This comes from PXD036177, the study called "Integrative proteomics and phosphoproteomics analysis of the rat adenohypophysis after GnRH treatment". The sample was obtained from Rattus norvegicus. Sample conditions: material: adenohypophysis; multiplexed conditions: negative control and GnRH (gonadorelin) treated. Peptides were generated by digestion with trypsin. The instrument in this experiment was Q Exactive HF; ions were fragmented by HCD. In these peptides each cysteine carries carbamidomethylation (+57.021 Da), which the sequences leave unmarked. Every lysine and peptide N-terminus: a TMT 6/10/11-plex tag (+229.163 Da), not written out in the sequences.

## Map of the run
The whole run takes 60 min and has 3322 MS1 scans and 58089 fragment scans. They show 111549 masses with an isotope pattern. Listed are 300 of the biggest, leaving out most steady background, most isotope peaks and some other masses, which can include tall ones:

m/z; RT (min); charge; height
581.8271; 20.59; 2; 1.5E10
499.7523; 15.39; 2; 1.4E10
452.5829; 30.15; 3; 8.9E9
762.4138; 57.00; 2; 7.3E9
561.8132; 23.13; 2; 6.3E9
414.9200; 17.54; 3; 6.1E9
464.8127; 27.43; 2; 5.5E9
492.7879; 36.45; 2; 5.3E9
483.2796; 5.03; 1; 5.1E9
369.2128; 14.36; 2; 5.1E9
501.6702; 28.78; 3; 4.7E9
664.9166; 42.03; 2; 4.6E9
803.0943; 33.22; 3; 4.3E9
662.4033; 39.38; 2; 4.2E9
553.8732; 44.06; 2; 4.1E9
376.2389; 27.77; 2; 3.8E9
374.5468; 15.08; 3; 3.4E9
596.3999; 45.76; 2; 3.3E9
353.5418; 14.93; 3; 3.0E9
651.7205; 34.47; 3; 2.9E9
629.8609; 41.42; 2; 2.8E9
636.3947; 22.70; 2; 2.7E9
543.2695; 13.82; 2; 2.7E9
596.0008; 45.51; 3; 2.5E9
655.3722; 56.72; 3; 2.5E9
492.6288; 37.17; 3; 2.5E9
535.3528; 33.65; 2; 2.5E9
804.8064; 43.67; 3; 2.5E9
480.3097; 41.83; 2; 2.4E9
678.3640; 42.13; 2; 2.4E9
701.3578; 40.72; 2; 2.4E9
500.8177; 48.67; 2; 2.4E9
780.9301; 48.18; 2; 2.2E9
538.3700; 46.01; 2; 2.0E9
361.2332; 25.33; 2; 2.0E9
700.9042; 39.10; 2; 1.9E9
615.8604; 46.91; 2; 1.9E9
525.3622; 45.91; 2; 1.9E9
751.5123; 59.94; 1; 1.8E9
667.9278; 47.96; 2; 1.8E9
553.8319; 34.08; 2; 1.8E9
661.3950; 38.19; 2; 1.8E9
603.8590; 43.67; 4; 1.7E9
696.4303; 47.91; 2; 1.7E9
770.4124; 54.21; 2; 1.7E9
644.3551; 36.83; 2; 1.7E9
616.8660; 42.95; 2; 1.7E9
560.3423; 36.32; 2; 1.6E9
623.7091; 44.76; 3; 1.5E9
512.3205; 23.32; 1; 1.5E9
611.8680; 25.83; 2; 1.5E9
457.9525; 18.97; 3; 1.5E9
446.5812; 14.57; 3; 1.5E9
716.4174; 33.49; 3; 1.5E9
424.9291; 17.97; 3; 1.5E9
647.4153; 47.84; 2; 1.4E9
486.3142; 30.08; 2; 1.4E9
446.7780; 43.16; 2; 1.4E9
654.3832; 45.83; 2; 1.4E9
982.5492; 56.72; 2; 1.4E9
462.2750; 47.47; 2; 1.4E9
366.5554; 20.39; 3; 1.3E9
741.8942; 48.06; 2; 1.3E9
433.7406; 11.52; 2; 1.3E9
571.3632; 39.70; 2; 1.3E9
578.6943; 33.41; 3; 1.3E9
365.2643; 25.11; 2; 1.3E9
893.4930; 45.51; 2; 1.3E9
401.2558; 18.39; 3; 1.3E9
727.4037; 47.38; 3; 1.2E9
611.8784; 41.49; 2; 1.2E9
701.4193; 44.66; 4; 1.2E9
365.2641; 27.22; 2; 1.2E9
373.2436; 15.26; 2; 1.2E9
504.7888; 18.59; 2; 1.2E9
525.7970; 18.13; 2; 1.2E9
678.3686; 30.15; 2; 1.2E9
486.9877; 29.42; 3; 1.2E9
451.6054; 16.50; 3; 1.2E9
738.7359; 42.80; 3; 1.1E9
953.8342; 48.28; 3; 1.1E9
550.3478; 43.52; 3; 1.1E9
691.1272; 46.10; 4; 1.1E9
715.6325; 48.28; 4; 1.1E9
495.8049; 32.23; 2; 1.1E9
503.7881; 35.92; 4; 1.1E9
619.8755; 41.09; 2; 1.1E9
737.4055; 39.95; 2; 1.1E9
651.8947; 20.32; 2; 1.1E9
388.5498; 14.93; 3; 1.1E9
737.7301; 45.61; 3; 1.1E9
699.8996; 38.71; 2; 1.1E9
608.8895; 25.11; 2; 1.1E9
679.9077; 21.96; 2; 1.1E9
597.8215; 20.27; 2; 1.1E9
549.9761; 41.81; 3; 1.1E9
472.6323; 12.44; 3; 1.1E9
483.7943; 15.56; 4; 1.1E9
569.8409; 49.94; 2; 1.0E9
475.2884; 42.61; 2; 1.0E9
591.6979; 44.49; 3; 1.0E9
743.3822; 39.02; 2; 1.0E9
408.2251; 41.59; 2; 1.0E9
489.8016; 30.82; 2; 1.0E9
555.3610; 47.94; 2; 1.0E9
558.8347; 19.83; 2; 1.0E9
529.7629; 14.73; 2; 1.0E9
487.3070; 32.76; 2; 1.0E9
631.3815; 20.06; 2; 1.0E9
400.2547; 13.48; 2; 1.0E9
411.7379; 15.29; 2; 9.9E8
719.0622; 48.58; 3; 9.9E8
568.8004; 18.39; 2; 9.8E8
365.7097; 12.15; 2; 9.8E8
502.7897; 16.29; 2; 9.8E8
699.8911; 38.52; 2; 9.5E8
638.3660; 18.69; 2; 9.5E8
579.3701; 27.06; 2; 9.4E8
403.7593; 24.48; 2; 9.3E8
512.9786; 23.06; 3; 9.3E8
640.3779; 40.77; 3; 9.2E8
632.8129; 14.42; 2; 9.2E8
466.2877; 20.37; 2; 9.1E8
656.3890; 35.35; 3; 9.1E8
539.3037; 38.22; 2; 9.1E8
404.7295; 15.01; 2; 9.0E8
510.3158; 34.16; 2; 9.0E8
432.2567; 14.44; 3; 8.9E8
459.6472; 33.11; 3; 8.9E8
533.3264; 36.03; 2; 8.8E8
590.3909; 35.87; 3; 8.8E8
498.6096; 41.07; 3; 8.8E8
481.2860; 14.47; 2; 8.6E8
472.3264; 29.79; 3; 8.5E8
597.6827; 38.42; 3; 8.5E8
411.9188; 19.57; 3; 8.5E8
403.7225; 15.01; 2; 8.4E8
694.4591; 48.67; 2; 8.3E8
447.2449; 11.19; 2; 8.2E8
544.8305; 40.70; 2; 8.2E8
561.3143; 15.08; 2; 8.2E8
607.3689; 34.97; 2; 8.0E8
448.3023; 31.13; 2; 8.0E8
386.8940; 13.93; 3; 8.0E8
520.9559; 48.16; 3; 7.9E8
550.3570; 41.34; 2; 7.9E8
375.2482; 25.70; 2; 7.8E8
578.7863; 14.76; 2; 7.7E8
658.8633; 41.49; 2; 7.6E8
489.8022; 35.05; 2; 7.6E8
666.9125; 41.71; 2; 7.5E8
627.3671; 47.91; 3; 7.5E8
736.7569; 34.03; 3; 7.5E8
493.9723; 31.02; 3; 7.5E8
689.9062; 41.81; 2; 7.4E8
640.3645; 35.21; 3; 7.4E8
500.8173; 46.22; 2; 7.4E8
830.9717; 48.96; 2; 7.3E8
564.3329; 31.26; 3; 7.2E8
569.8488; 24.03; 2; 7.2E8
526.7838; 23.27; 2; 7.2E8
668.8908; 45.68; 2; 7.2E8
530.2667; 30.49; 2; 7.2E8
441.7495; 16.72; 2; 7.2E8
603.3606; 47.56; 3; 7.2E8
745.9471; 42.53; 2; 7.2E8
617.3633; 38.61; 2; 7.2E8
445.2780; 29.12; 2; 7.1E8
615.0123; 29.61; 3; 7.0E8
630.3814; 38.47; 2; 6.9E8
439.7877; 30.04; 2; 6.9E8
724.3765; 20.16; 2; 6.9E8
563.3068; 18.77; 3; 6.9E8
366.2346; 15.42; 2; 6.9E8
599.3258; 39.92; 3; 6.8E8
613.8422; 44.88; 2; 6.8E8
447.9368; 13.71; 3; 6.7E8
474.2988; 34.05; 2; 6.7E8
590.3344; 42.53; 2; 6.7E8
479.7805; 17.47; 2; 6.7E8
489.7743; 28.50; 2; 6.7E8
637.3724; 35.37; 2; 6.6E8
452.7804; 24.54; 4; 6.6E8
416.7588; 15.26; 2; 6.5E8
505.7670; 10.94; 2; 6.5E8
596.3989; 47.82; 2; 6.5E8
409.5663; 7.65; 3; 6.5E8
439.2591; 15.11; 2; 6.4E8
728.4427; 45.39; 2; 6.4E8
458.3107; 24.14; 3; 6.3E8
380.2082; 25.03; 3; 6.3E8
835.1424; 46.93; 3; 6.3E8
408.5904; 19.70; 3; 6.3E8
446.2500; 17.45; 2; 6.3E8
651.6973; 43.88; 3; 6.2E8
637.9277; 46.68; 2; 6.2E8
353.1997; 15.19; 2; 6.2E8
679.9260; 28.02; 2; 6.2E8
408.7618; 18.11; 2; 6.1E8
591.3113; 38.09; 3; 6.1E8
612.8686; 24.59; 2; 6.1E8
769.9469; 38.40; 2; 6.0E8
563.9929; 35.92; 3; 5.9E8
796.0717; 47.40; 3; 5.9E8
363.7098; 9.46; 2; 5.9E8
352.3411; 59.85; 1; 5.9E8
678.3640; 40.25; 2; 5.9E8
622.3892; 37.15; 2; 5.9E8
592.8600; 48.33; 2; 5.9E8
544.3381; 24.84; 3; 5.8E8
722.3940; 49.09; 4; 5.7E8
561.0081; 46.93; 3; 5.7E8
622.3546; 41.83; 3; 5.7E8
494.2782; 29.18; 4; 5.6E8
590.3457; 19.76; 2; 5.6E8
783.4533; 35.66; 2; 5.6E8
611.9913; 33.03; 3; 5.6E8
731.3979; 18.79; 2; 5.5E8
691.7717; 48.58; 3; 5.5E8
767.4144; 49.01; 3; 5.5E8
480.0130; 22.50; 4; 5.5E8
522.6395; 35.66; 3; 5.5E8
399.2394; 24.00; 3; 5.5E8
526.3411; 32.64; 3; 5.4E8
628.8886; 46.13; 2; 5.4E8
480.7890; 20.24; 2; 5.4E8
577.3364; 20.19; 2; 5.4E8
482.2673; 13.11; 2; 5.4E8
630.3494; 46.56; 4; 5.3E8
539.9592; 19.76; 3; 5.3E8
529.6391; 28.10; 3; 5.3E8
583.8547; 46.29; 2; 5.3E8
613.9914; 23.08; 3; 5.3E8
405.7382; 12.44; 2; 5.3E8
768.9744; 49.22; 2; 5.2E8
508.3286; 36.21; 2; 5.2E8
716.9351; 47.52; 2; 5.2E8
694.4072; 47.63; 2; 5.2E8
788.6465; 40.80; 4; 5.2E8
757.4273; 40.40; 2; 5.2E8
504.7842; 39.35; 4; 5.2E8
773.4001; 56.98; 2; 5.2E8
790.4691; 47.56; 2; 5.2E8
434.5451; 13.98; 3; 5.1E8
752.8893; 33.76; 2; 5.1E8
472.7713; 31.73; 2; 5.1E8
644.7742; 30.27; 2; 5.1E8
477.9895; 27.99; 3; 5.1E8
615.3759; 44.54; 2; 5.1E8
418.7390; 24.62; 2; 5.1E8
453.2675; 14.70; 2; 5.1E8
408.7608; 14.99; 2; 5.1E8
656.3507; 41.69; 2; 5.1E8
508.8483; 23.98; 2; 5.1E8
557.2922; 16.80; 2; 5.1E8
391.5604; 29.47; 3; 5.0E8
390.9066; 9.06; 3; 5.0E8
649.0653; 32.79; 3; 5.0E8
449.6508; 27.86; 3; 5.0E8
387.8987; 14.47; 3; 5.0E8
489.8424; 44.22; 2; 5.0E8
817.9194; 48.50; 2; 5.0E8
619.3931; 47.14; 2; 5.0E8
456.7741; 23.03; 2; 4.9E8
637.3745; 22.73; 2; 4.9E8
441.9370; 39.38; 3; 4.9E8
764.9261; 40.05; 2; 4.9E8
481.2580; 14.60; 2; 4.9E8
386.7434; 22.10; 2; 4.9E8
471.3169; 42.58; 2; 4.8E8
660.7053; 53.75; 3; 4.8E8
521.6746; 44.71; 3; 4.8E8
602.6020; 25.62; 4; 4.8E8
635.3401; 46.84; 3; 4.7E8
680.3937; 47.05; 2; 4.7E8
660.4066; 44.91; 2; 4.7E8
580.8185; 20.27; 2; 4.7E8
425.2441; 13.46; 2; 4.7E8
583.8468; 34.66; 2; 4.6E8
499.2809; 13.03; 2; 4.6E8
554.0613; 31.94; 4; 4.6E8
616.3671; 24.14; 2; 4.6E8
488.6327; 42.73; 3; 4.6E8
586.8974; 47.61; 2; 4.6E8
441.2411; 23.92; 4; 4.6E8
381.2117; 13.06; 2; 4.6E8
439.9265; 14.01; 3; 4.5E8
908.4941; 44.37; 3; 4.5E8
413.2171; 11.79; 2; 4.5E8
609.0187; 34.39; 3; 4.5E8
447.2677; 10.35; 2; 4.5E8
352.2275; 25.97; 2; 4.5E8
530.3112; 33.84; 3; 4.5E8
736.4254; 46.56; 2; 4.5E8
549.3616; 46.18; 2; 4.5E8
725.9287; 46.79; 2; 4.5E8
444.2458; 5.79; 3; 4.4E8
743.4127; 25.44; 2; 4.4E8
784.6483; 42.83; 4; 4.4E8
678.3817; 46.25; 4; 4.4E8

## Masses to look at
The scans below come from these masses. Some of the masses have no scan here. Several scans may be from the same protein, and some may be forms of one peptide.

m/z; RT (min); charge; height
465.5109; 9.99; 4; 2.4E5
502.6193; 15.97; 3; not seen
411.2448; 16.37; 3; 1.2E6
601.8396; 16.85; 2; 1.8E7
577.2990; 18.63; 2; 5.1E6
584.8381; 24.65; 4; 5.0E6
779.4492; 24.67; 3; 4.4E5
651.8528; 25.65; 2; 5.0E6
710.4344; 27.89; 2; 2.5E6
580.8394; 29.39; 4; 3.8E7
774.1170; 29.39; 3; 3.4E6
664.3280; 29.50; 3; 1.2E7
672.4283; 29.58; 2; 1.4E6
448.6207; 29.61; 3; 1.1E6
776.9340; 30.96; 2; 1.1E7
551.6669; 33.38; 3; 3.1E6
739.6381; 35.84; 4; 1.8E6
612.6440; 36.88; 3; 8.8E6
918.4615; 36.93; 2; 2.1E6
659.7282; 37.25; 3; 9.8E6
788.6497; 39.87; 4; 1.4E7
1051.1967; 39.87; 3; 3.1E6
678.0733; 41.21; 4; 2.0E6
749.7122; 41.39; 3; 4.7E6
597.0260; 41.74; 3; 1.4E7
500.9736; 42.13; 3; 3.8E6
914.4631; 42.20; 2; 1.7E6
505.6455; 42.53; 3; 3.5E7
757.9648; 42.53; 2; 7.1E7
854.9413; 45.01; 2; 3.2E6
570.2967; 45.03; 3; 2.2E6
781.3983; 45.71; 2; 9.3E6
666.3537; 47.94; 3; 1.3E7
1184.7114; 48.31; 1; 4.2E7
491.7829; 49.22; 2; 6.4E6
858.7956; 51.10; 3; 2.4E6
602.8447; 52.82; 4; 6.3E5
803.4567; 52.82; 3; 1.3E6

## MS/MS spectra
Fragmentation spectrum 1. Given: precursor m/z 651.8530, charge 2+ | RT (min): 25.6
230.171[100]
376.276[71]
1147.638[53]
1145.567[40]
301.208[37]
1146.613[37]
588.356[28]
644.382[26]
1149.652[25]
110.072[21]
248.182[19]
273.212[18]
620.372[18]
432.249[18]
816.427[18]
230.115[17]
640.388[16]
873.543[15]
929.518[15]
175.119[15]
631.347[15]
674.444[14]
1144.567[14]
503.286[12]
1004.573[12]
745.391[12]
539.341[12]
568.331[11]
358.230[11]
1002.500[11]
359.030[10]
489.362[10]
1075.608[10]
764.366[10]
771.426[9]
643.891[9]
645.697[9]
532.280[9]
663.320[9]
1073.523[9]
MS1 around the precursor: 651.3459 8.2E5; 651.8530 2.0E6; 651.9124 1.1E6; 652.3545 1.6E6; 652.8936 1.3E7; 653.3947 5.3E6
Best hit: ACAMTYK, 98%
Source protein: Ankyrin repeat and FYVE domain containing 1 (Ankfy1, A0A8I5Y6Q8)
Fragment assignments:
230.171  tag ion
273.212  a1
301.208  b1
376.276  y1
532.280  b3
539.341  y2
640.388  y3
663.320  b4
764.366  b5
771.426  y4
1002.500  y6

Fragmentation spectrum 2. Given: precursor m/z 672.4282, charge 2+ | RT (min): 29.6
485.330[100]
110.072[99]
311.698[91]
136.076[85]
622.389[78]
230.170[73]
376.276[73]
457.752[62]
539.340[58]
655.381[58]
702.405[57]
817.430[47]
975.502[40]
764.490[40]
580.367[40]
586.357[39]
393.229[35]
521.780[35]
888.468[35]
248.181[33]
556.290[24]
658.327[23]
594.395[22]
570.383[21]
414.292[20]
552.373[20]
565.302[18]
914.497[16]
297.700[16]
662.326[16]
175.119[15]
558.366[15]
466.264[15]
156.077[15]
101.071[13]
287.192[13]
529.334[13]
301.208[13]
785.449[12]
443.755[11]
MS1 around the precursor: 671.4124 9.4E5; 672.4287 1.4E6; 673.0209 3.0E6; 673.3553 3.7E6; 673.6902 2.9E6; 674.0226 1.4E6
Best hit: GPPVPPPPK, 90%
Source protein: Myc box-dependent-interacting protein 1 (Bin1, O08839)
Fragment assignments:
230.170  tag ion
287.192  b1
376.276  y1
529.334  y8^2+
552.373  y3-H2O
570.383  y3
580.367  b4
764.490  y5

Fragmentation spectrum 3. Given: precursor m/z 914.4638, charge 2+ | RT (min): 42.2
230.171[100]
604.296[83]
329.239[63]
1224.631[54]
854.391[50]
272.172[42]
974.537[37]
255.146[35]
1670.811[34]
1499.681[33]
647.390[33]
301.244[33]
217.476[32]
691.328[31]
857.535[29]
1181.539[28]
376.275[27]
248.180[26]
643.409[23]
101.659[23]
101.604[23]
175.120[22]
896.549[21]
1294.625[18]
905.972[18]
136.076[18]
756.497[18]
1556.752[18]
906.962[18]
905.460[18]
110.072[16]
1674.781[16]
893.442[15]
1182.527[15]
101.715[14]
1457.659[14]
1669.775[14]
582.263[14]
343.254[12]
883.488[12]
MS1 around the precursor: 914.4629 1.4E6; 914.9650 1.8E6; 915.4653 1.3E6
Best hit: VCDSYPTELYVPR, 99%
Source protein: a variant or close relative of Phosphatidylinositol-3,5-bisphosphate 3-phosphatase MTMR6 (Mtmr6, A0A0G2JXT6)
Fragment assignments:
136.076  imm Y
175.120  y1
230.171  tag ion
255.146  y2-NH3
272.172  y2
301.244  a1
329.239  b1
604.296  b3
647.390  y5
691.328  b4
854.391  b5
905.460  precursor-H2O^2+
974.537  y8
1181.539  b8
1224.631  y10
1294.625  b9
1499.681  y12
1556.752  b11

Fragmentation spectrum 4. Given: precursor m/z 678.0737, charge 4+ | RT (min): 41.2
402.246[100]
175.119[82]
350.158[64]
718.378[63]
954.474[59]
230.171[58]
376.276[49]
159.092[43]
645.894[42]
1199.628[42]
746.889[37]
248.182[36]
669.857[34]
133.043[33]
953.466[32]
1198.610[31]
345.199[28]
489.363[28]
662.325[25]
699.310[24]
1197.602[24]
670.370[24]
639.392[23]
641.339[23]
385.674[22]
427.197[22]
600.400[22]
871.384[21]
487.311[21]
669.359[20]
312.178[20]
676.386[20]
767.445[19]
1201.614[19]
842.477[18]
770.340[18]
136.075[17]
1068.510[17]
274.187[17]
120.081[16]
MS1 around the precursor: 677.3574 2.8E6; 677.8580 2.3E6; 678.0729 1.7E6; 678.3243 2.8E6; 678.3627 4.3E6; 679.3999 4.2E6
Best hit: HGCDATCWGPGPSGCLQTLLHR, 99%
Source protein: Ankyrin repeat and FYVE domain containing 1 (Ankfy1, A0A8I5Y6Q8)
Fragment assignments:
133.043  imm C(cam)
159.092  imm W
175.119  y1
230.171  tag ion
312.178  y2
350.158  b4^2+
385.674  b5^2+
427.197  b6-H2O^2+
639.392  y5
641.339  y11^2+
669.857  y12^2+
699.310  b4
718.378  y13^2+
746.889  y14^2+
767.445  y6
770.340  b5
871.384  b6

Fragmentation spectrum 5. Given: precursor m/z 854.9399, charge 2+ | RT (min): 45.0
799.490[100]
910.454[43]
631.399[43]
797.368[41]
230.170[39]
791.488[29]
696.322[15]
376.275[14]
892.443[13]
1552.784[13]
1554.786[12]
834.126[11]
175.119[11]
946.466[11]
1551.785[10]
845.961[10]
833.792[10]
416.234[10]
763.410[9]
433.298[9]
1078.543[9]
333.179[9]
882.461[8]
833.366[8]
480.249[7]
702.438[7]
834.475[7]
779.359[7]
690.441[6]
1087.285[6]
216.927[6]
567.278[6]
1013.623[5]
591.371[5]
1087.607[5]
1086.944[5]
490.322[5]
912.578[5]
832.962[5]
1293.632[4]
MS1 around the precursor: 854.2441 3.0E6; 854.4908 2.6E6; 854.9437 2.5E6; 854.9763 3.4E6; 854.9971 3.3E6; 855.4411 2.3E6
Best hit: GEWACIPYSQLR, 90%
Source protein: Fibronectin (Fn1, P04937) (or a close relative)
Fragment assignments:
175.119  y1
230.170  tag ion
416.234  b2
763.410  y6
946.466  b6

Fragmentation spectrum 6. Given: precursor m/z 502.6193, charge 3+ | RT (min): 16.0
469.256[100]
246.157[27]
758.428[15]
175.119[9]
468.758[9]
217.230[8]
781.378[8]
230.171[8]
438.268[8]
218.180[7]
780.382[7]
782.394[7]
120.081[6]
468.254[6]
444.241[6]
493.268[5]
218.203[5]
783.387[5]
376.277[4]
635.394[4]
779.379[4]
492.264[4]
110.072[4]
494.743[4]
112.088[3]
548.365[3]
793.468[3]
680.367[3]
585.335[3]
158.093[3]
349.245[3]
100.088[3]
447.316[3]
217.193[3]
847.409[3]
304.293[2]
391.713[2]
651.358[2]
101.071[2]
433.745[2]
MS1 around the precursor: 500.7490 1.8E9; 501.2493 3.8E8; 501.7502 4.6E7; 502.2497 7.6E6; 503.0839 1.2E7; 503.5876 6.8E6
Best hit: AHFQSASTAK, 90%
Source protein: Splicing regulator ARVCF (Arvcf, B4F7F3)
Fragment assignments:
101.071  imm Q
110.072  imm H
120.081  imm F
230.171  tag ion
376.277  y1
391.713  b5-H2O^2+
438.268  b2
447.316  y2
548.365  y3
585.335  b3
635.394  y4
783.387  b5-NH3
793.468  y6

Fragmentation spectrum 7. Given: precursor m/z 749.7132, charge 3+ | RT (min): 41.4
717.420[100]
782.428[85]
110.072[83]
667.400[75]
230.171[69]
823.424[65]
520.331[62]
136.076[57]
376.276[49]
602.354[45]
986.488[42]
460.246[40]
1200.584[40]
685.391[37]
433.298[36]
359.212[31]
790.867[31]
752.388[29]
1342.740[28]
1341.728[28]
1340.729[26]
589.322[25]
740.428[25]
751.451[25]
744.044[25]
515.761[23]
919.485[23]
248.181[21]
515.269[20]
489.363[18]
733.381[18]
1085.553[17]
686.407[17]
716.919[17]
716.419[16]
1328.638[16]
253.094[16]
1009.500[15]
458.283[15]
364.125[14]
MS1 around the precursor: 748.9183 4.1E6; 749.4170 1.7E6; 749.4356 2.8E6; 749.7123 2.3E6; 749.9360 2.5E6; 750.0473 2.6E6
Best hit: EVMYAYVDQHDFSGK, 99%
Source protein: Brefeldin A-inhibited guanine nucleotide-exchange protein 1 (Arfgef1, D4A631)
Fragment assignments:
110.072  imm H
136.076  imm Y
230.171  tag ion
253.094  int. HD
359.212  b1
376.276  y1
433.298  y2
458.283  b2
460.246  y6^2+
515.269  y7-H2O^2+
515.761  y7-NH3^2+
520.331  y3
589.322  b3
667.400  y4
744.044  precursor-NH3^3+
752.388  b4
782.428  y5
790.867  b11^2+
823.424  b5
919.485  y6
986.488  b6
1085.553  b7
1200.584  b8
1328.638  b9

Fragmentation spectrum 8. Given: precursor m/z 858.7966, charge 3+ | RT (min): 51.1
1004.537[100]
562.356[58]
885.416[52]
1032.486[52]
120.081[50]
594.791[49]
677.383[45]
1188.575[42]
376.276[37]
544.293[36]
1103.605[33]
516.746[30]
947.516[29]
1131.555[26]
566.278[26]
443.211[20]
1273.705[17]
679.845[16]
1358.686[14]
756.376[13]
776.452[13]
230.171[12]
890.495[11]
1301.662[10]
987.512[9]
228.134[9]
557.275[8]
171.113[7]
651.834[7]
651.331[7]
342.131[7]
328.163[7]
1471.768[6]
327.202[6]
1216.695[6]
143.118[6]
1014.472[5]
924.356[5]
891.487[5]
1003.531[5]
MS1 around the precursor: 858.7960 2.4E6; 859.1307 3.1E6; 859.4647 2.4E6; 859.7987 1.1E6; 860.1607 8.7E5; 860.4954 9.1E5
Best hit: DQAPDEFVGLGLVGGNVDWK, 99%
Source protein: Brefeldin A-inhibited guanine nucleotide-exchange protein 1 (Arfgef1, D4A631)
Fragment assignments:
120.081  imm F
143.118  int. GL-CO
171.113  int. GL
228.134  int. GLG
230.171  tag ion
327.202  int. VGLG
328.163  int. VGGN
342.131  int. PDE
376.276  y1
544.293  b3
562.356  y2
677.383  y3
756.376  b5
776.452  y4
885.416  b6
890.495  y5
947.516  y6
987.512  y7-NH3
1004.537  y7
1014.472  b7-H2O
1032.486  b7
1103.605  y8
1131.555  b8
1188.575  b9
1216.695  y9
1273.705  y10
1301.662  b10
1358.686  b11
1471.768  b12

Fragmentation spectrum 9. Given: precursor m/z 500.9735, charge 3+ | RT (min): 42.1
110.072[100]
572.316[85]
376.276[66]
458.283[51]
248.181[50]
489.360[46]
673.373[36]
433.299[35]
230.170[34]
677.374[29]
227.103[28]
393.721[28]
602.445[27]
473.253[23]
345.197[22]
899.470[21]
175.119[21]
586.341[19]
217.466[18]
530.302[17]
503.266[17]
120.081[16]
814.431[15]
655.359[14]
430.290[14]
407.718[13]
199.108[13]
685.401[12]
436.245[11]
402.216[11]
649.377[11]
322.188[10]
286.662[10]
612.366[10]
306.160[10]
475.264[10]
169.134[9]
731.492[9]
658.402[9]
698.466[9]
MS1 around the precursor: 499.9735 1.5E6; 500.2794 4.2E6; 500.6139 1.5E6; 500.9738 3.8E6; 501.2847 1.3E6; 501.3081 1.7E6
Best hit: QDLSPELLK, 98%
Source protein: Rab3 GTPase-activating protein non-catalytic subunit (Rab3gap2, Q5U1Z0)
Fragment assignments:
230.170  tag ion
376.276  y1
473.253  b2
489.360  y2
586.341  b3
602.445  y3
655.359  b4-H2O
673.373  b4
731.492  y4
899.470  b6

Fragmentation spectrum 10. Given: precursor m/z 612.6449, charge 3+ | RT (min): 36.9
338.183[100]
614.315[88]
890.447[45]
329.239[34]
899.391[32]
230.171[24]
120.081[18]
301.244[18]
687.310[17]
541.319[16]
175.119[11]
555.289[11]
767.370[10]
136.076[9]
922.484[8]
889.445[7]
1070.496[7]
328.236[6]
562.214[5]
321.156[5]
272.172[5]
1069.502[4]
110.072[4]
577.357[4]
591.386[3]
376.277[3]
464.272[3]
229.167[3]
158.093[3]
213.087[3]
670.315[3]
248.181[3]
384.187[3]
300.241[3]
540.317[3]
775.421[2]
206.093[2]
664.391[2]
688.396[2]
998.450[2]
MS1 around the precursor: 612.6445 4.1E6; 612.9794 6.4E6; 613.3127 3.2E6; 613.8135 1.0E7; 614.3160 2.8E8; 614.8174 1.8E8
Best hit: AYLSSGGGFPDGPEPR, 99%
Source protein: Splicing regulator ARVCF (Arvcf, B4F7F3)
Fragment assignments:
120.081  imm F
136.076  imm Y
158.093  y1-NH3
175.119  y1
230.171  tag ion
272.172  y2
384.187  y7^2+
464.272  b2
555.289  y5
577.357  b3
664.391  b4
670.315  y6
767.370  y7
922.484  b8

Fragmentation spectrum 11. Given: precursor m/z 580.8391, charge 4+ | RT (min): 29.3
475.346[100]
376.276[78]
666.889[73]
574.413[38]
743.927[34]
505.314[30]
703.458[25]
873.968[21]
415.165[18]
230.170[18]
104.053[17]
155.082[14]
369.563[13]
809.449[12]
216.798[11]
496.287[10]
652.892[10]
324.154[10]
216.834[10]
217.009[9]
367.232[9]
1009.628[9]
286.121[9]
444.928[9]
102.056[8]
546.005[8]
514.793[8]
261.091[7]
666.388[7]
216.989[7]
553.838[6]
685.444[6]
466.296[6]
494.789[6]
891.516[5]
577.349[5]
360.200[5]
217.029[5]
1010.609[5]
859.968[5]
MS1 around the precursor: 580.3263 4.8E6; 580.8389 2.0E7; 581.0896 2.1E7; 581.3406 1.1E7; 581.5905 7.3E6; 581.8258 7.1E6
Best hit: HVGKEPPEPGMEVVK, 99%
Source protein: Phosphoribosylformylglycinamidine synthase (Pfas, D4AB17)
Fragment assignments:
102.056  imm E
104.053  imm M
155.082  int. PG
230.170  tag ion
261.091  int. ME
286.121  int. PGM
324.154  int. EPP
367.232  b1
369.563  b6^3+
376.276  y1
415.165  int. EPGM
444.928  b8^3+
466.296  b2
475.346  y2
494.789  y7^2+
496.287  b10^3+
505.314  b5^2+
553.838  b6^2+
574.413  y3
666.889  b8^2+
685.444  y4-H2O
703.458  y4
743.927  b10^2+
809.449  b11^2+
873.968  b12^2+
891.516  y6
1009.628  b5

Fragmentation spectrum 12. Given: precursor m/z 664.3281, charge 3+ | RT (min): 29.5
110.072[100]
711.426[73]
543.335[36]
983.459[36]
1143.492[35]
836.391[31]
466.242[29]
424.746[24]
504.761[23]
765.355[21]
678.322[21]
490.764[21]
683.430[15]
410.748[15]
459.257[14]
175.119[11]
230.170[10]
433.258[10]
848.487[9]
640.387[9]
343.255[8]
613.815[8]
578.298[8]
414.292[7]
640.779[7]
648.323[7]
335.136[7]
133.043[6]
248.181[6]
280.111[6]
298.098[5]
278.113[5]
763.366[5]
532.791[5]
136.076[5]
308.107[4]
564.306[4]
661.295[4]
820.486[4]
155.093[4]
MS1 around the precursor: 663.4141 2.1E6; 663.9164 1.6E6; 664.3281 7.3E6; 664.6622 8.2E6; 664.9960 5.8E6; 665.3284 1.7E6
Best hit: LAEPAHCFASPDYQR, 99%
Source protein: UBL fusion protein SDE2 (Sde2, Q5BJN8)
Fragment assignments:
110.072  imm H
133.043  imm C(cam)
136.076  imm Y
175.119  y1
230.170  tag ion
280.111  int. CF-CO
298.098  int. HC
308.107  int. CF
343.255  b1
414.292  b2
424.746  b6^2+
466.242  y3
504.761  b7^2+
543.335  b3
578.298  b8^2+
613.815  b9^2+
640.387  b4
640.779  y10^2+
648.323  b10-H2O^2+
661.295  y5-NH3
678.322  y5
683.430  a5
711.426  b5
763.366  b12^2+
765.355  y6
820.486  a6
836.391  y7
848.487  b6
983.459  y8
1143.492  y9

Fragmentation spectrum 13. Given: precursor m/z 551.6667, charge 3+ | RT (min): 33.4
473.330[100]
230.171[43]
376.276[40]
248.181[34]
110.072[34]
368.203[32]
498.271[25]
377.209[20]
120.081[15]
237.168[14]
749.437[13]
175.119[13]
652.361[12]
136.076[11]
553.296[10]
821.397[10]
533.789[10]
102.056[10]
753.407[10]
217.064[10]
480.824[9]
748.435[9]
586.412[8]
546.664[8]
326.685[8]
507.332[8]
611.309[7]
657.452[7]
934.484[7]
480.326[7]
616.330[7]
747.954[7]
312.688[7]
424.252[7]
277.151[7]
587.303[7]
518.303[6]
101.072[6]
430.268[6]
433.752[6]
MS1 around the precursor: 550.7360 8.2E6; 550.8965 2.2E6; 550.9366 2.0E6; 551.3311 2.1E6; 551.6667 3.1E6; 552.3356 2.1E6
Best hit: GHEVTLEALPK at M+1, 99%
Source protein: Gasdermin A (Gsdma, D3ZA32)
Fragment assignments:
102.056  imm E
110.072  imm H
230.171  tag ion
237.168  y2^2+
277.151  b3^2+
326.685  b4^2+
368.203  b5-H2O^2+
376.276  y1
377.209  b5^2+
424.252  b2
433.752  b6^2+
473.330  y2
498.271  b7^2+
533.789  b8^2+
553.296  b3
586.412  y3
652.361  b4
657.452  y4
753.407  b5

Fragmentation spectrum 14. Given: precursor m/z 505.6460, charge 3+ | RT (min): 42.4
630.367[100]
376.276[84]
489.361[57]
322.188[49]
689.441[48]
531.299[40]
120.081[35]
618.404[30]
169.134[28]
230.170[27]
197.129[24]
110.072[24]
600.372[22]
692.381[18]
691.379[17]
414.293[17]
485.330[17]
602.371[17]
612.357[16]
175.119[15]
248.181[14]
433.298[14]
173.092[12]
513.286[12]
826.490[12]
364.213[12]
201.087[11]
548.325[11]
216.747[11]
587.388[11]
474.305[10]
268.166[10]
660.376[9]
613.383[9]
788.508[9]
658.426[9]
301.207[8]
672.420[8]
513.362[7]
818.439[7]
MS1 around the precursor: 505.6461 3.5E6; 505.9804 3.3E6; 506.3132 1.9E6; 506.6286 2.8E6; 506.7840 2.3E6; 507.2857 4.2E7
Best hit: DVSVPVAEIK, 99%
Source protein: Phosphofurin acidic cluster sorting protein 1 (Pacs1, O88588)
Fragment assignments:
169.134  int. VP-CO
173.092  int. AE-CO
197.129  int. VP
201.087  int. AE
230.170  tag ion
268.166  int. PVA
376.276  y1
489.361  y2
513.286  b3-H2O
531.299  b3
602.371  a4
612.357  b4-H2O
618.404  y3
630.367  b4
672.420  y4-NH3
689.441  y4
788.508  y5
826.490  b6
Apparently also in the isolation window: LAAQSCALSLVR (3+, m/z 506.63): y1 175.119, b2 414.293, y4 474.305, b3 485.330, y5 587.388, y6 658.426

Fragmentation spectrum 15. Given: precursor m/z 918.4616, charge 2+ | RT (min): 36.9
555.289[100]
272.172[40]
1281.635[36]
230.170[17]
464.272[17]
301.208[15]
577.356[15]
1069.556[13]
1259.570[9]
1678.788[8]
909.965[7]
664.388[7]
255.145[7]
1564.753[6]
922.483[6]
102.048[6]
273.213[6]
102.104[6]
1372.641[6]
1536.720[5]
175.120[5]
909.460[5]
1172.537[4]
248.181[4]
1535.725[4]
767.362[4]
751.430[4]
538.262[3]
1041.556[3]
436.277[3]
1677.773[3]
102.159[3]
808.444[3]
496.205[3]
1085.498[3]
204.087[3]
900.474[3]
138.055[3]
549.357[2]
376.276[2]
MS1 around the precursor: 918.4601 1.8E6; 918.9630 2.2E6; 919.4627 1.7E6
The same neutral mass as scan 10, at another charge and at about the same time. Recurring here: scan 10's b2, b3, b4, b8, y1, y2 and y5.
Best hit: AYLSSGGGFPDGPEPR, 98%
Source protein: Splicing regulator ARVCF (Arvcf, B4F7F3)
Fragment assignments:
175.120  y1
230.170  tag ion
255.145  y2-NH3
272.172  y2
273.213  a1
301.208  b1
436.277  a2
464.272  b2
496.205  int. PDGPE
538.262  y5-NH3
549.357  a3
555.289  y5
577.356  b3
664.388  b4
808.444  b6
909.460  precursor-H2O^2+
909.965  precursor-H2O^2+ isotope
922.483  b8
1041.556  a9
1069.556  b9
1085.498  y11
1172.537  y12
1259.570  y13
1281.635  b11
1372.641  y14
1535.725  y15
1536.720  y15 isotope
1564.753  b14

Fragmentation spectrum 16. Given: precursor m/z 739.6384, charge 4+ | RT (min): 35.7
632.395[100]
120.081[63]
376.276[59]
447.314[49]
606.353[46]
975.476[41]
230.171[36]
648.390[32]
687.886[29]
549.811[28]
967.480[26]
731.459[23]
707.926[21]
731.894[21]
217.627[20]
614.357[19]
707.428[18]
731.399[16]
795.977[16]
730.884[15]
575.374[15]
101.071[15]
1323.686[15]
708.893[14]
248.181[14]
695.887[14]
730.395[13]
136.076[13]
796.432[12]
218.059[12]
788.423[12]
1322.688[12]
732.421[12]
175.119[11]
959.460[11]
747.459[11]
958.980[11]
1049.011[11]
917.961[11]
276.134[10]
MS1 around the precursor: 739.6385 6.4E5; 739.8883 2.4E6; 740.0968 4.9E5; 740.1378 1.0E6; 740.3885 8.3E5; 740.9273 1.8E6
Best hit: unidentified

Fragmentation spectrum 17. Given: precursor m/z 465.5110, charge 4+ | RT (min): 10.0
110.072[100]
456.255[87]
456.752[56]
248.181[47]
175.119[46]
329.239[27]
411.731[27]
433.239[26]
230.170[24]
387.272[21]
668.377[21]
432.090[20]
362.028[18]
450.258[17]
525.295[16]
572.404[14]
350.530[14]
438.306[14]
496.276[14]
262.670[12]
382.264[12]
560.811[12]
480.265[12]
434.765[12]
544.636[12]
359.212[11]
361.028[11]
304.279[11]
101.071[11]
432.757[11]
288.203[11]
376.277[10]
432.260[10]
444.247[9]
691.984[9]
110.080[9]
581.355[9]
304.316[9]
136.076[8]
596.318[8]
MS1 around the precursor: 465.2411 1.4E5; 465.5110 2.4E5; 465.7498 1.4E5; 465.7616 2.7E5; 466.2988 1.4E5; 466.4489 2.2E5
Best hit: VRPSGHEGAASGHVLR, 99%
Source protein: Phosphoribosylformylglycinamidine synthase (Pfas, D4AB17)
Fragment assignments:
110.072  imm H
175.119  y1
230.170  tag ion
262.670  y4^2+
288.203  y2
329.239  b1
350.530  b8^3+
387.272  y3
432.260  b6^2+
432.757  b6^2+ isotope
525.295  b8^2+
560.811  b9^2+
581.355  y5
596.318  b10^2+
668.377  y6

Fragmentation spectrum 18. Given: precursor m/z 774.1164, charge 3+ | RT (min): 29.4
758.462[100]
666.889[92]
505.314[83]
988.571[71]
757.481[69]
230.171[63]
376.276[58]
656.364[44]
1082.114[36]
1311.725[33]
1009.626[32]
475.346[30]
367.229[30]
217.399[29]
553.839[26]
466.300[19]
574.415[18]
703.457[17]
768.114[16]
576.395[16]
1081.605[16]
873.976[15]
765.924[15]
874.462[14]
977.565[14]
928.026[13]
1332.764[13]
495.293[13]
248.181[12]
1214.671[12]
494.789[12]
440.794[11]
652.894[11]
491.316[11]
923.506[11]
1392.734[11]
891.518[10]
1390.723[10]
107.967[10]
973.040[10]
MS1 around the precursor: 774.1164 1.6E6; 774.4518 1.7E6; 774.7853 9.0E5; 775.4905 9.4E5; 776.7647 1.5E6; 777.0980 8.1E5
Same neutral mass as scan 11, in a different charge state and at about the same time. The peaks in common include scan 11's b8^2+, b12^2+, y1, y2, y3, y4, y6 and y7^2+.
Best hit: HVGKEPPEPGMEVVK, 99%
Source protein: Phosphoribosylformylglycinamidine synthase (Pfas, D4AB17)
Fragment assignments:
230.171  tag ion
367.229  b1
376.276  y1
440.794  b4^2+
466.300  b2
475.346  y2
494.789  y7^2+
495.293  y7^2+ isotope
505.314  b5^2+
553.839  b6^2+
574.415  y3
656.364  y10^2+
666.889  b8^2+
703.457  y4
768.114  precursor-H2O^3+
873.976  b12^2+
891.518  y6
923.506  b13^2+
928.026  y13^2+
973.040  b14^2+
977.565  y14^2+
988.571  y7
1009.626  b5
1214.671  y9
1311.725  y10
1332.764  b8

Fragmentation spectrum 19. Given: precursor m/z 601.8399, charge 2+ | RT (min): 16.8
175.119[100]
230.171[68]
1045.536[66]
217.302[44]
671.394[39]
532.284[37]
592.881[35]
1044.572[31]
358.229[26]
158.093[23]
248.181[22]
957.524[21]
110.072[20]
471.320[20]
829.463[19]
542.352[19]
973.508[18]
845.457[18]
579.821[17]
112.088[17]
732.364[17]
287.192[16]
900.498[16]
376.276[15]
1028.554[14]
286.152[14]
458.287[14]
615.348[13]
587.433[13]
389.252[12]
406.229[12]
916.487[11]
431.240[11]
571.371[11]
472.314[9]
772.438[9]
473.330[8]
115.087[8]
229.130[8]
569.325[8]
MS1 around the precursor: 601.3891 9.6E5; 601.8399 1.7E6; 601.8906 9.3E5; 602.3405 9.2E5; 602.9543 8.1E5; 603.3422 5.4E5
Best hit: GALAETGAGAR, 99%
Source protein: Small ribosomal subunit protein uS5m (Mrps5, D3ZYT2)
Fragment assignments:
112.088  imm R-NH3
158.093  y1-NH3
175.119  y1
229.130  y2-NH3
230.171  tag ion
286.152  y3-NH3
287.192  b1
358.229  b2
431.240  y5
532.284  y6
542.352  b4
671.394  b5
732.364  y8
772.438  b6
829.463  b7
845.457  y9
900.498  b8
916.487  y10
957.524  b9
1028.554  b10

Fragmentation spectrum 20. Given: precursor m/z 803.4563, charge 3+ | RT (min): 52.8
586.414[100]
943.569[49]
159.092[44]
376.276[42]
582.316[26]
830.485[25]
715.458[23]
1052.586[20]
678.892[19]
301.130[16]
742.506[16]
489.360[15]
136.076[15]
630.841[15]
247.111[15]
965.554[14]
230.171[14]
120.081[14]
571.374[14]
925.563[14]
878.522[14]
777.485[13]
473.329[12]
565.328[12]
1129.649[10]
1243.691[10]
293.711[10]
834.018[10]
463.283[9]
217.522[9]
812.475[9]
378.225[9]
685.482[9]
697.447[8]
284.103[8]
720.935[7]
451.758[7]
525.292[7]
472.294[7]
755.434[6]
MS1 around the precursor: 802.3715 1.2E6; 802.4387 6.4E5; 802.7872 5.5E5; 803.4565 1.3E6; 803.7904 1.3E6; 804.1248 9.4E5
Best hit: ELVTGTLWNLSSYEPLK, 99%
Source protein: Splicing regulator ARVCF (Arvcf, B4F7F3)
Fragment assignments:
136.076  imm Y
159.092  imm W
230.171  tag ion
293.711  y3^2+
301.130  int. WN
376.276  y1
472.294  b2
489.360  y2
586.414  y3
697.447  y4-H2O
715.458  y4
812.475  b6-H2O
830.485  b6
878.522  y5
925.563  b7-H2O
943.569  b7
965.554  y6
1052.586  y7
1129.649  b8
1243.691  b9

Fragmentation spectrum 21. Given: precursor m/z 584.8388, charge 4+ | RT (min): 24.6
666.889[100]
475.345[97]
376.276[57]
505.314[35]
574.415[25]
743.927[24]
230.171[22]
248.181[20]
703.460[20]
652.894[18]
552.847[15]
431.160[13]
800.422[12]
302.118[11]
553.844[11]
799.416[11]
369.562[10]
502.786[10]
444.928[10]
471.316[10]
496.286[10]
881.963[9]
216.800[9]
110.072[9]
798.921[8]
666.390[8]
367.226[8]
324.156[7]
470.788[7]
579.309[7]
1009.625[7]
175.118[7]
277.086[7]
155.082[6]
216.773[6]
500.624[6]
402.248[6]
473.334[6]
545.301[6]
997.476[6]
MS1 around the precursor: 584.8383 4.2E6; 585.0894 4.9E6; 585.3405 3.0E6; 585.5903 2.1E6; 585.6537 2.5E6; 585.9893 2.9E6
Relative to scan 18, this peptide measures about 16.00 Da heavier. The peaks in common include that scan's b5, b5^2+, b6^2+, b8^2+, y1, y2, y3 and y4. Shifted by that mass, divided by the ion's charge: that scan's b12^2+ to 881.963, y7^2+ to 502.786.
Best hit: HVGKEPPEPGM[+15.9949]EVVK, 99%
Source protein: Phosphoribosylformylglycinamidine synthase (Pfas, D4AB17)
Fragment assignments:
110.072  imm H
155.082  int. PG
230.171  tag ion
277.086  int. M[+15.9949]E
302.118  int. PGM[+15.9949]
324.156  int. EPP
367.226  b1
369.562  b6^3+
376.276  y1
431.160  int. EPGM[+15.9949]
444.928  b8^3+
470.788  y7-CH4SO^2+
475.345  y2
496.286  b10^3+
502.786  y7^2+
505.314  b5^2+
545.301  b11^3+
553.844  b6^2+
574.415  y3
666.889  b8^2+
703.460  y4
743.927  b10^2+
881.963  b12^2+
1009.625  b5

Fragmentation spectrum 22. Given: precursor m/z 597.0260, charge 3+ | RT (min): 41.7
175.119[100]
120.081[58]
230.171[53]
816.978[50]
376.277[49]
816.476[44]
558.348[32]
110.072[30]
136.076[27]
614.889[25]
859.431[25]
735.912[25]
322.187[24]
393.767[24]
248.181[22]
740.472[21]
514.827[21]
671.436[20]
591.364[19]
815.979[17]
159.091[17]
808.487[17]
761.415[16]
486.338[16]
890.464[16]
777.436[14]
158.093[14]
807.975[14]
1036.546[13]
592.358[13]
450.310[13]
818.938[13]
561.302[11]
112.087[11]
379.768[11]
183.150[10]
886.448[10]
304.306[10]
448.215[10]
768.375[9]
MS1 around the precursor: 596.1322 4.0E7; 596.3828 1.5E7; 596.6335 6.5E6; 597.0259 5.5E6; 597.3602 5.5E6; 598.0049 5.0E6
Best hit: KQALESILASDR, 99%
Source protein: Rab3 GTPase-activating protein non-catalytic subunit (Rab3gap2, Q5U1Z0)
Fragment assignments:
112.087  imm R-NH3
158.093  y1-NH3
175.119  y1
230.171  tag ion
393.767  b3^2+
448.215  y4
450.310  b4^2+
514.827  b5^2+
558.348  b6^2+
561.302  y5
614.889  b7^2+
671.436  b8^2+
761.415  y7
807.975  b11^2+
890.464  y8

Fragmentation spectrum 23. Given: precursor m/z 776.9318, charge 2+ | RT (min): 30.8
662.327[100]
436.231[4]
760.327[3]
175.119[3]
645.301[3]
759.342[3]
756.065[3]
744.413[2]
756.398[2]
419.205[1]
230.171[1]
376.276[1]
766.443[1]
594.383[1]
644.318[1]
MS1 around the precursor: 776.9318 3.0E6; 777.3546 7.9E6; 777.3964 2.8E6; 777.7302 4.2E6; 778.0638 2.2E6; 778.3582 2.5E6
Best hit: QYNVGPMASK, 60%
Source protein: Fibronectin (Fn1, P04937), if the peptide is right
Fragment assignments:
230.171  tag ion
376.276  y1
744.413  y5-H2O

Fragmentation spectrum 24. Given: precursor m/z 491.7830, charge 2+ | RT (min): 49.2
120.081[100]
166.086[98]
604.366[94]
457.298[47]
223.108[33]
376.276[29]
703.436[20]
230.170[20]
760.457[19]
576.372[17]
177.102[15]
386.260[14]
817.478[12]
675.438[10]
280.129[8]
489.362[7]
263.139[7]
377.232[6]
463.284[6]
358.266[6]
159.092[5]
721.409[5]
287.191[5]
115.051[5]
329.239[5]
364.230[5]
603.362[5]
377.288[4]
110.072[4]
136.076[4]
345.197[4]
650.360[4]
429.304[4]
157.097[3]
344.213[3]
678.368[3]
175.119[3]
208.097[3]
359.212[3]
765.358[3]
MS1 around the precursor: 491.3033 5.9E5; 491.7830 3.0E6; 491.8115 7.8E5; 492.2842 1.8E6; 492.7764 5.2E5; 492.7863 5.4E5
Best hit: GVAFVGGF, 99%
Source protein: Phosphoribosylformylglycinamidine synthase (Pfas, D4AB17)
Fragment assignments:
115.051  int. GG
120.081  imm F
157.097  int. VG
166.086  y1
223.108  y2
230.170  tag ion
280.129  y3
287.191  b1
358.266  a2
386.260  b2
429.304  a3
457.298  b3
576.372  a4
604.366  b4
675.438  a5
703.436  b5
760.457  b6
817.478  b7

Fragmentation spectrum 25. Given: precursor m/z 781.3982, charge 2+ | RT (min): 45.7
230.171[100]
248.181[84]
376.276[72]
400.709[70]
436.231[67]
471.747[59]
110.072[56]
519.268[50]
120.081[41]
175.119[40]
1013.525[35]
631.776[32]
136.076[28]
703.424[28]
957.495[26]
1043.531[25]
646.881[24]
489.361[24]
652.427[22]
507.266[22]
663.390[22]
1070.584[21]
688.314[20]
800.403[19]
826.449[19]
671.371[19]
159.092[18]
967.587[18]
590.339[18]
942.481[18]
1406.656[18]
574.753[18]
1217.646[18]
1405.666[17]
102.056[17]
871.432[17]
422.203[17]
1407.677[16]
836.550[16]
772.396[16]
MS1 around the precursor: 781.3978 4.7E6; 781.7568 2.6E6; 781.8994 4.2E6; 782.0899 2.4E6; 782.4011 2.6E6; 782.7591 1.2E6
Best hit: YSSTFLDSAWR, 60%
Source protein: Phosphofurin acidic cluster sorting protein 1 (Pacs1, O88588), if the peptide is right
Fragment assignments:
120.081  imm F
136.076  imm Y
159.092  imm W
175.119  y1
230.171  tag ion
519.268  y4
772.396  precursor-H2O^2+
1043.531  b7

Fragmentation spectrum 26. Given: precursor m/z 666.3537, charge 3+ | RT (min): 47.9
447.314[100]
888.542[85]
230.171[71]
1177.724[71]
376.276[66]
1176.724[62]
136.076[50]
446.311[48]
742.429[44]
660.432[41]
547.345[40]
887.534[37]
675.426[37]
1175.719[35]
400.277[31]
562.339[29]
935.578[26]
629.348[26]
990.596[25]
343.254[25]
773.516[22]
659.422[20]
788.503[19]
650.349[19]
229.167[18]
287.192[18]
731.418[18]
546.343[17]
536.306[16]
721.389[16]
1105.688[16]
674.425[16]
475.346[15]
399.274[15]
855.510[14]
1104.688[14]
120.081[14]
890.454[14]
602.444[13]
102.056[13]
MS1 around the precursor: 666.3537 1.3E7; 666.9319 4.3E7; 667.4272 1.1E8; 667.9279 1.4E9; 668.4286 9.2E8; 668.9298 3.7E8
Best hit: NVDAILEEYANCK, 99%
Source protein: Mortality factor 4-like protein 2 (Morf4l2, Q6QI89)
Fragment assignments:
102.056  imm E
136.076  imm Y
230.171  tag ion
376.276  y1
536.306  y2
629.348  b4
650.349  y3
721.389  y4
742.429  b5
855.510  b6

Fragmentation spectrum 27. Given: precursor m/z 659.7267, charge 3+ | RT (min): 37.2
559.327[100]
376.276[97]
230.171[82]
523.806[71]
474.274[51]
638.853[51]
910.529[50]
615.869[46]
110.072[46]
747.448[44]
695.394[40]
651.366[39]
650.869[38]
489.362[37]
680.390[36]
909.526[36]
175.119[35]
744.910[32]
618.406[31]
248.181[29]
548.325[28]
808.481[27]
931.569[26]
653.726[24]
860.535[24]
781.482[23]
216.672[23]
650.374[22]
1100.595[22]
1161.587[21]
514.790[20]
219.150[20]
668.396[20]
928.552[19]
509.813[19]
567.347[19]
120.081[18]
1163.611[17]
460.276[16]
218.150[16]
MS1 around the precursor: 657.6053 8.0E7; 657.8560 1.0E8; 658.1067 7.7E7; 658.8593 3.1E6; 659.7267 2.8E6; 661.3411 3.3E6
Best hit: KACEVALEEIK, 99%
Source protein: Brefeldin A-inhibited guanine nucleotide-exchange protein 1 (Arfgef1, D4A631)
Fragment assignments:
230.171  tag ion
376.276  y1
474.274  b4^2+
489.362  y2
523.806  b5^2+
559.327  b6^2+
615.869  b7^2+
618.406  y3
653.726  precursor-H2O^3+
680.390  b8^2+
744.910  b9^2+
747.448  y4
860.535  y5
931.569  y6

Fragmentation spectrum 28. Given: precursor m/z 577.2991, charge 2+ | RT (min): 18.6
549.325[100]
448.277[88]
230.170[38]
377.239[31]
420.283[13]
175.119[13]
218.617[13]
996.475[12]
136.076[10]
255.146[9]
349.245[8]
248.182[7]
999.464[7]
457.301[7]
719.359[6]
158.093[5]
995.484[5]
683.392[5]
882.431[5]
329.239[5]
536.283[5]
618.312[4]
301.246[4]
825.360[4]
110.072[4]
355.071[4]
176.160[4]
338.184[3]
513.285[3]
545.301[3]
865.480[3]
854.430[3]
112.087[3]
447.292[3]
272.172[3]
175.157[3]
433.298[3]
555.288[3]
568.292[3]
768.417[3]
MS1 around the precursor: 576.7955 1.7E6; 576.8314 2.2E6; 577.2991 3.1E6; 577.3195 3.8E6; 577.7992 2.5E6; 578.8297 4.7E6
Best hit: VCETYPR, 99%
Source protein: Phosphatidylinositol-3,5-bisphosphate 3-phosphatase MTMR6 (Mtmr6, A0A0G2JXT6)
Fragment assignments:
112.087  imm R-NH3
136.076  imm Y
158.093  y1-NH3
175.119  y1
230.170  tag ion
255.146  y2-NH3
272.172  y2
301.246  a1
329.239  b1
536.283  y4
568.292  precursor-H2O^2+
618.312  b3
719.359  b4
825.360  y6
854.430  a5
882.431  b5

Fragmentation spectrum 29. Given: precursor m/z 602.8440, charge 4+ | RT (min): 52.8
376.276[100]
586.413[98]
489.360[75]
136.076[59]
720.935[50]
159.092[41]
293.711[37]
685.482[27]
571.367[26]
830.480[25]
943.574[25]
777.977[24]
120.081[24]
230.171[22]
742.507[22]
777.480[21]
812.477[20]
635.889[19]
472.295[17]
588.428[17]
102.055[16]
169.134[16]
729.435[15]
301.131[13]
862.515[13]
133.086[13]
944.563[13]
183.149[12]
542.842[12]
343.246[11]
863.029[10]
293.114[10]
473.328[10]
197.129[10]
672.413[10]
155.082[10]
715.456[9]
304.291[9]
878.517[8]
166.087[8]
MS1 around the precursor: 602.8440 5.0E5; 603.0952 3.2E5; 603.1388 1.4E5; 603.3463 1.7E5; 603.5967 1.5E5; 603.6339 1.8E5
The same neutral mass as scan 20, at another charge and at about the same time. Shared peaks include that scan's b6, b7, y1, y2, y3, y3^2+, y4 and y5.
Best hit: ELVTGTLWNLSSYEPLK, 99%
Source protein: Splicing regulator ARVCF (Arvcf, B4F7F3)
Fragment assignments:
102.055  imm E
136.076  imm Y
159.092  imm W
230.171  tag ion
293.114  int. YE
293.711  y3^2+
301.131  int. WN
376.276  y1
472.295  b2
489.360  y2
571.367  b3
586.413  y3
672.413  b4
715.456  y4
729.435  b5
812.477  b6-H2O
830.480  b6
878.517  y5
943.574  b7

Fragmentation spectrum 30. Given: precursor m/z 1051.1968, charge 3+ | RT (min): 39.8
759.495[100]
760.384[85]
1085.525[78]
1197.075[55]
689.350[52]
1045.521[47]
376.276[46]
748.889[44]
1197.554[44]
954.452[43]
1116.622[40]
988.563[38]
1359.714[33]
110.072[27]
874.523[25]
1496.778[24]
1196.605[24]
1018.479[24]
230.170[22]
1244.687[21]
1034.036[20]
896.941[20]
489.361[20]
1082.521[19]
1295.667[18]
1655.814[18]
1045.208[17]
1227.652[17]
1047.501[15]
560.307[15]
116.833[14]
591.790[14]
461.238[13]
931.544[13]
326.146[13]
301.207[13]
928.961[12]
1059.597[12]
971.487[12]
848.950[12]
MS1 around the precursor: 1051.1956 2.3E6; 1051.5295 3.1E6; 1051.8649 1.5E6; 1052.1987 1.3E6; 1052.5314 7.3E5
Best hit: ACVEAPGGNPICSLHDQGAGGN[+0.9840]GNVLK, 99%
Source protein: Phosphoribosylformylglycinamidine synthase (Pfas, D4AB17)
Fragment assignments:
110.072  imm H
230.170  tag ion
301.207  b1
326.146  int. PGGN
376.276  y1
461.238  b2
489.361  y2
560.307  b3
689.350  b4
748.889  y13^2+
759.495  y5
760.384  b5
848.950  y15^2+
874.523  y6
896.941  b15^2+
928.961  y16^2+
931.544  y7
954.452  b16^2+
971.487  b8
988.563  y8
1018.479  b17^2+
1034.036  y18^2+
1045.208  precursor-H2O^3+
1045.521  precursor-NH3^3+
1059.597  y9
1082.521  b19^2+
1085.525  b9
1116.622  y10
1196.605  y22^2+
1227.652  y11-NH3
1244.687  y11
1295.667  b11
1359.714  y12
1496.778  y13
1655.814  b14

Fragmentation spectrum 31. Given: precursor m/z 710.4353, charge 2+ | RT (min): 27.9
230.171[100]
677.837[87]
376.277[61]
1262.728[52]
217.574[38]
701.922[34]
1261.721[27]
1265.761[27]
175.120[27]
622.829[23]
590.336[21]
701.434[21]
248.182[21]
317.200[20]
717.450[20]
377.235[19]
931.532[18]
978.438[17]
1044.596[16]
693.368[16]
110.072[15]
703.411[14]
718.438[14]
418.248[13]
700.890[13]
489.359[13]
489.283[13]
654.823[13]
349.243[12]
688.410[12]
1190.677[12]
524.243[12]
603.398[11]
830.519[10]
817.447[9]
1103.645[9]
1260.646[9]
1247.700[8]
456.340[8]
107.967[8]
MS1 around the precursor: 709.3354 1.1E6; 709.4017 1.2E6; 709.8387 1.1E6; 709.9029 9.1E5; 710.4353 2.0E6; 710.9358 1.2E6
Best hit: STATINNIK, 99%
Source protein: Fibronectin (Fn1, P04937)
Fragment assignments:
230.171  tag ion
317.200  b1
376.277  y1
418.248  b2
489.283  b3
489.359  y2
590.336  b4
603.398  y3
701.434  precursor-H2O^2+
701.922  precursor-NH3^2+
703.411  b5
717.450  y4
817.447  b6
830.519  y5
1044.596  b8
1103.645  y8

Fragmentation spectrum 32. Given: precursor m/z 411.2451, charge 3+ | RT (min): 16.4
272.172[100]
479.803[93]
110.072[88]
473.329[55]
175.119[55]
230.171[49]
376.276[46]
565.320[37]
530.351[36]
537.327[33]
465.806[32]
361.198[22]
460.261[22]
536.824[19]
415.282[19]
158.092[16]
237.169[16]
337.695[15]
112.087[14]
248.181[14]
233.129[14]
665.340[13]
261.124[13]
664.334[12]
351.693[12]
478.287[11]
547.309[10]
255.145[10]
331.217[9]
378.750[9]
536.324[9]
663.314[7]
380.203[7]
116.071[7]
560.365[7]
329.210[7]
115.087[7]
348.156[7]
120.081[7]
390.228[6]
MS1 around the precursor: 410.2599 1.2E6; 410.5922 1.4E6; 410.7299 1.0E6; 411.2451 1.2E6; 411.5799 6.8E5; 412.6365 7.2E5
Best hit: TFSHGPK, 99%
Source protein: Synemin (Synm, G3V9G5)
Fragment assignments:
110.072  imm H
120.081  imm F
230.171  tag ion
237.169  y2^2+
331.217  b1
351.693  b4^2+
376.276  y1
380.203  b5^2+
473.329  y2
478.287  b2
530.351  y3
537.327  a3
547.309  b3-H2O
565.320  b3

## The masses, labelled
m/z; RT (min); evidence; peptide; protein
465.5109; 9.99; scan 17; VRPSGHEGAASGHVLR; Pfas
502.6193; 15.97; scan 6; AHFQSASTAK; Arvcf
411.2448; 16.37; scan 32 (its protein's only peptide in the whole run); TFSHGPK; Synm (rests on one peptide)
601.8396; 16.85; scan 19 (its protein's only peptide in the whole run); GALAETGAGAR; Mrps5 (rests on one peptide)
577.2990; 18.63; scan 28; VCETYPR; Mtmr6
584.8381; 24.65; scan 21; HVGKEPPEPGM[+15.9949]EVVK; Pfas
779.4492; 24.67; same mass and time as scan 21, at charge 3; HVGKEPPEPGM[+15.9949]EVVK; Pfas
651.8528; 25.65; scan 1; ACAMTYK; Ankfy1
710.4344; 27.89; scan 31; STATINNIK; Fn1
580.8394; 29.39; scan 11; HVGKEPPEPGMEVVK; Pfas
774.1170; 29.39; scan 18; HVGKEPPEPGMEVVK; Pfas
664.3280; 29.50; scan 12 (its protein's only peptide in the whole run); LAEPAHCFASPDYQR; Sde2 (rests on one peptide)
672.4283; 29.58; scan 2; GPPVPPPPK; Bin1
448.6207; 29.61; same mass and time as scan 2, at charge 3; GPPVPPPPK; Bin1
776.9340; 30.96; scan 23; QYNVGPMASK (uncertain); Fn1, if the peptide is right
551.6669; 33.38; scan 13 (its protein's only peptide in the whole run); GHEVTLEALPK at M+1; Gsdma (rests on one peptide)
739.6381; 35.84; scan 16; unknown; -
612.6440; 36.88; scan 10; AYLSSGGGFPDGPEPR; Arvcf
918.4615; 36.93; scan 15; AYLSSGGGFPDGPEPR; Arvcf
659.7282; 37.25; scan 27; KACEVALEEIK; Arfgef1
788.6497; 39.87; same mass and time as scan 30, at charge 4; ACVEAPGGNPICSLHDQGAGGN[+0.9840]GNVLK; Pfas
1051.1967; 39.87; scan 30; ACVEAPGGNPICSLHDQGAGGN[+0.9840]GNVLK; Pfas
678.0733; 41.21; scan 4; HGCDATCWGPGPSGCLQTLLHR; Ankfy1
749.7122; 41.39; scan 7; EVMYAYVDQHDFSGK; Arfgef1
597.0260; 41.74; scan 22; KQALESILASDR; Rab3gap2
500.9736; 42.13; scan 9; QDLSPELLK; Rab3gap2
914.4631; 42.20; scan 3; VCDSYPTELYVPR; a variant or close relative of Mtmr6
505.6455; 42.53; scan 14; DVSVPVAEIK; Pacs1
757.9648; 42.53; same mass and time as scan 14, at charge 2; DVSVPVAEIK; Pacs1
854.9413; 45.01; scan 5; GEWACIPYSQLR; Fn1 (or a close relative)
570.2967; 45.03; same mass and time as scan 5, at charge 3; GEWACIPYSQLR; Fn1 (or a close relative)
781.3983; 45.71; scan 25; YSSTFLDSAWR (uncertain); Pacs1, if the peptide is right
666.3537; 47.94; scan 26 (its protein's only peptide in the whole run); NVDAILEEYANCK; Morf4l2 (rests on one peptide)
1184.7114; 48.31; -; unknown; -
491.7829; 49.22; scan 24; GVAFVGGF; Pfas
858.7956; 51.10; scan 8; DQAPDEFVGLGLVGGNVDWK; Arfgef1
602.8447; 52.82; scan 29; ELVTGTLWNLSSYEPLK; Arvcf
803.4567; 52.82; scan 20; ELVTGTLWNLSSYEPLK; Arvcf

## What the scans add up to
- Scans 1 and 4: 2 peptides of Ankyrin repeat and FYVE domain containing 1 (Ankfy1, A0A8I5Y6Q8). These scans cover residues 720-741 and 852-858 of its 1179 residues.
- Scans 3 and 28: 2 peptides of Phosphatidylinositol-3,5-bisphosphate 3-phosphatase MTMR6 (Mtmr6, A0A0G2JXT6) or of its close relatives.
- Scans 5 and 31: 2 peptides of Fibronectin (Fn1, P04937). These scans cover residues 504-515 and 1591-1599 of its 2477 residues. 1 of the peptides could also come from a close relative. Scan 23 may belong here too.
- Scans 6, 10, 15, 20 and 29: 3 peptides of Splicing regulator ARVCF (Arvcf, B4F7F3). These scans cover residues 182-197, 463-479 and 842-851 of its 973 residues.
- Scans 7, 8 and 27: 3 peptides of Brefeldin A-inhibited guanine nucleotide-exchange protein 1 (Arfgef1, D4A631). These scans cover residues 35-45, 758-772 and 1082-1101 of its 1846 residues.
- Scans 9 and 22: 2 peptides of Rab3 GTPase-activating protein non-catalytic subunit (Rab3gap2, Q5U1Z0). These scans cover residues 590-601 and 947-955 of its 1386 residues.
- Scans 11, 17, 18, 21, 24 and 30: 4 peptides of Phosphoribosylformylglycinamidine synthase (Pfas, D4AB17). These scans cover residues 9-24, 437-451, 501-527 and 1109-1116 of its 1337 residues.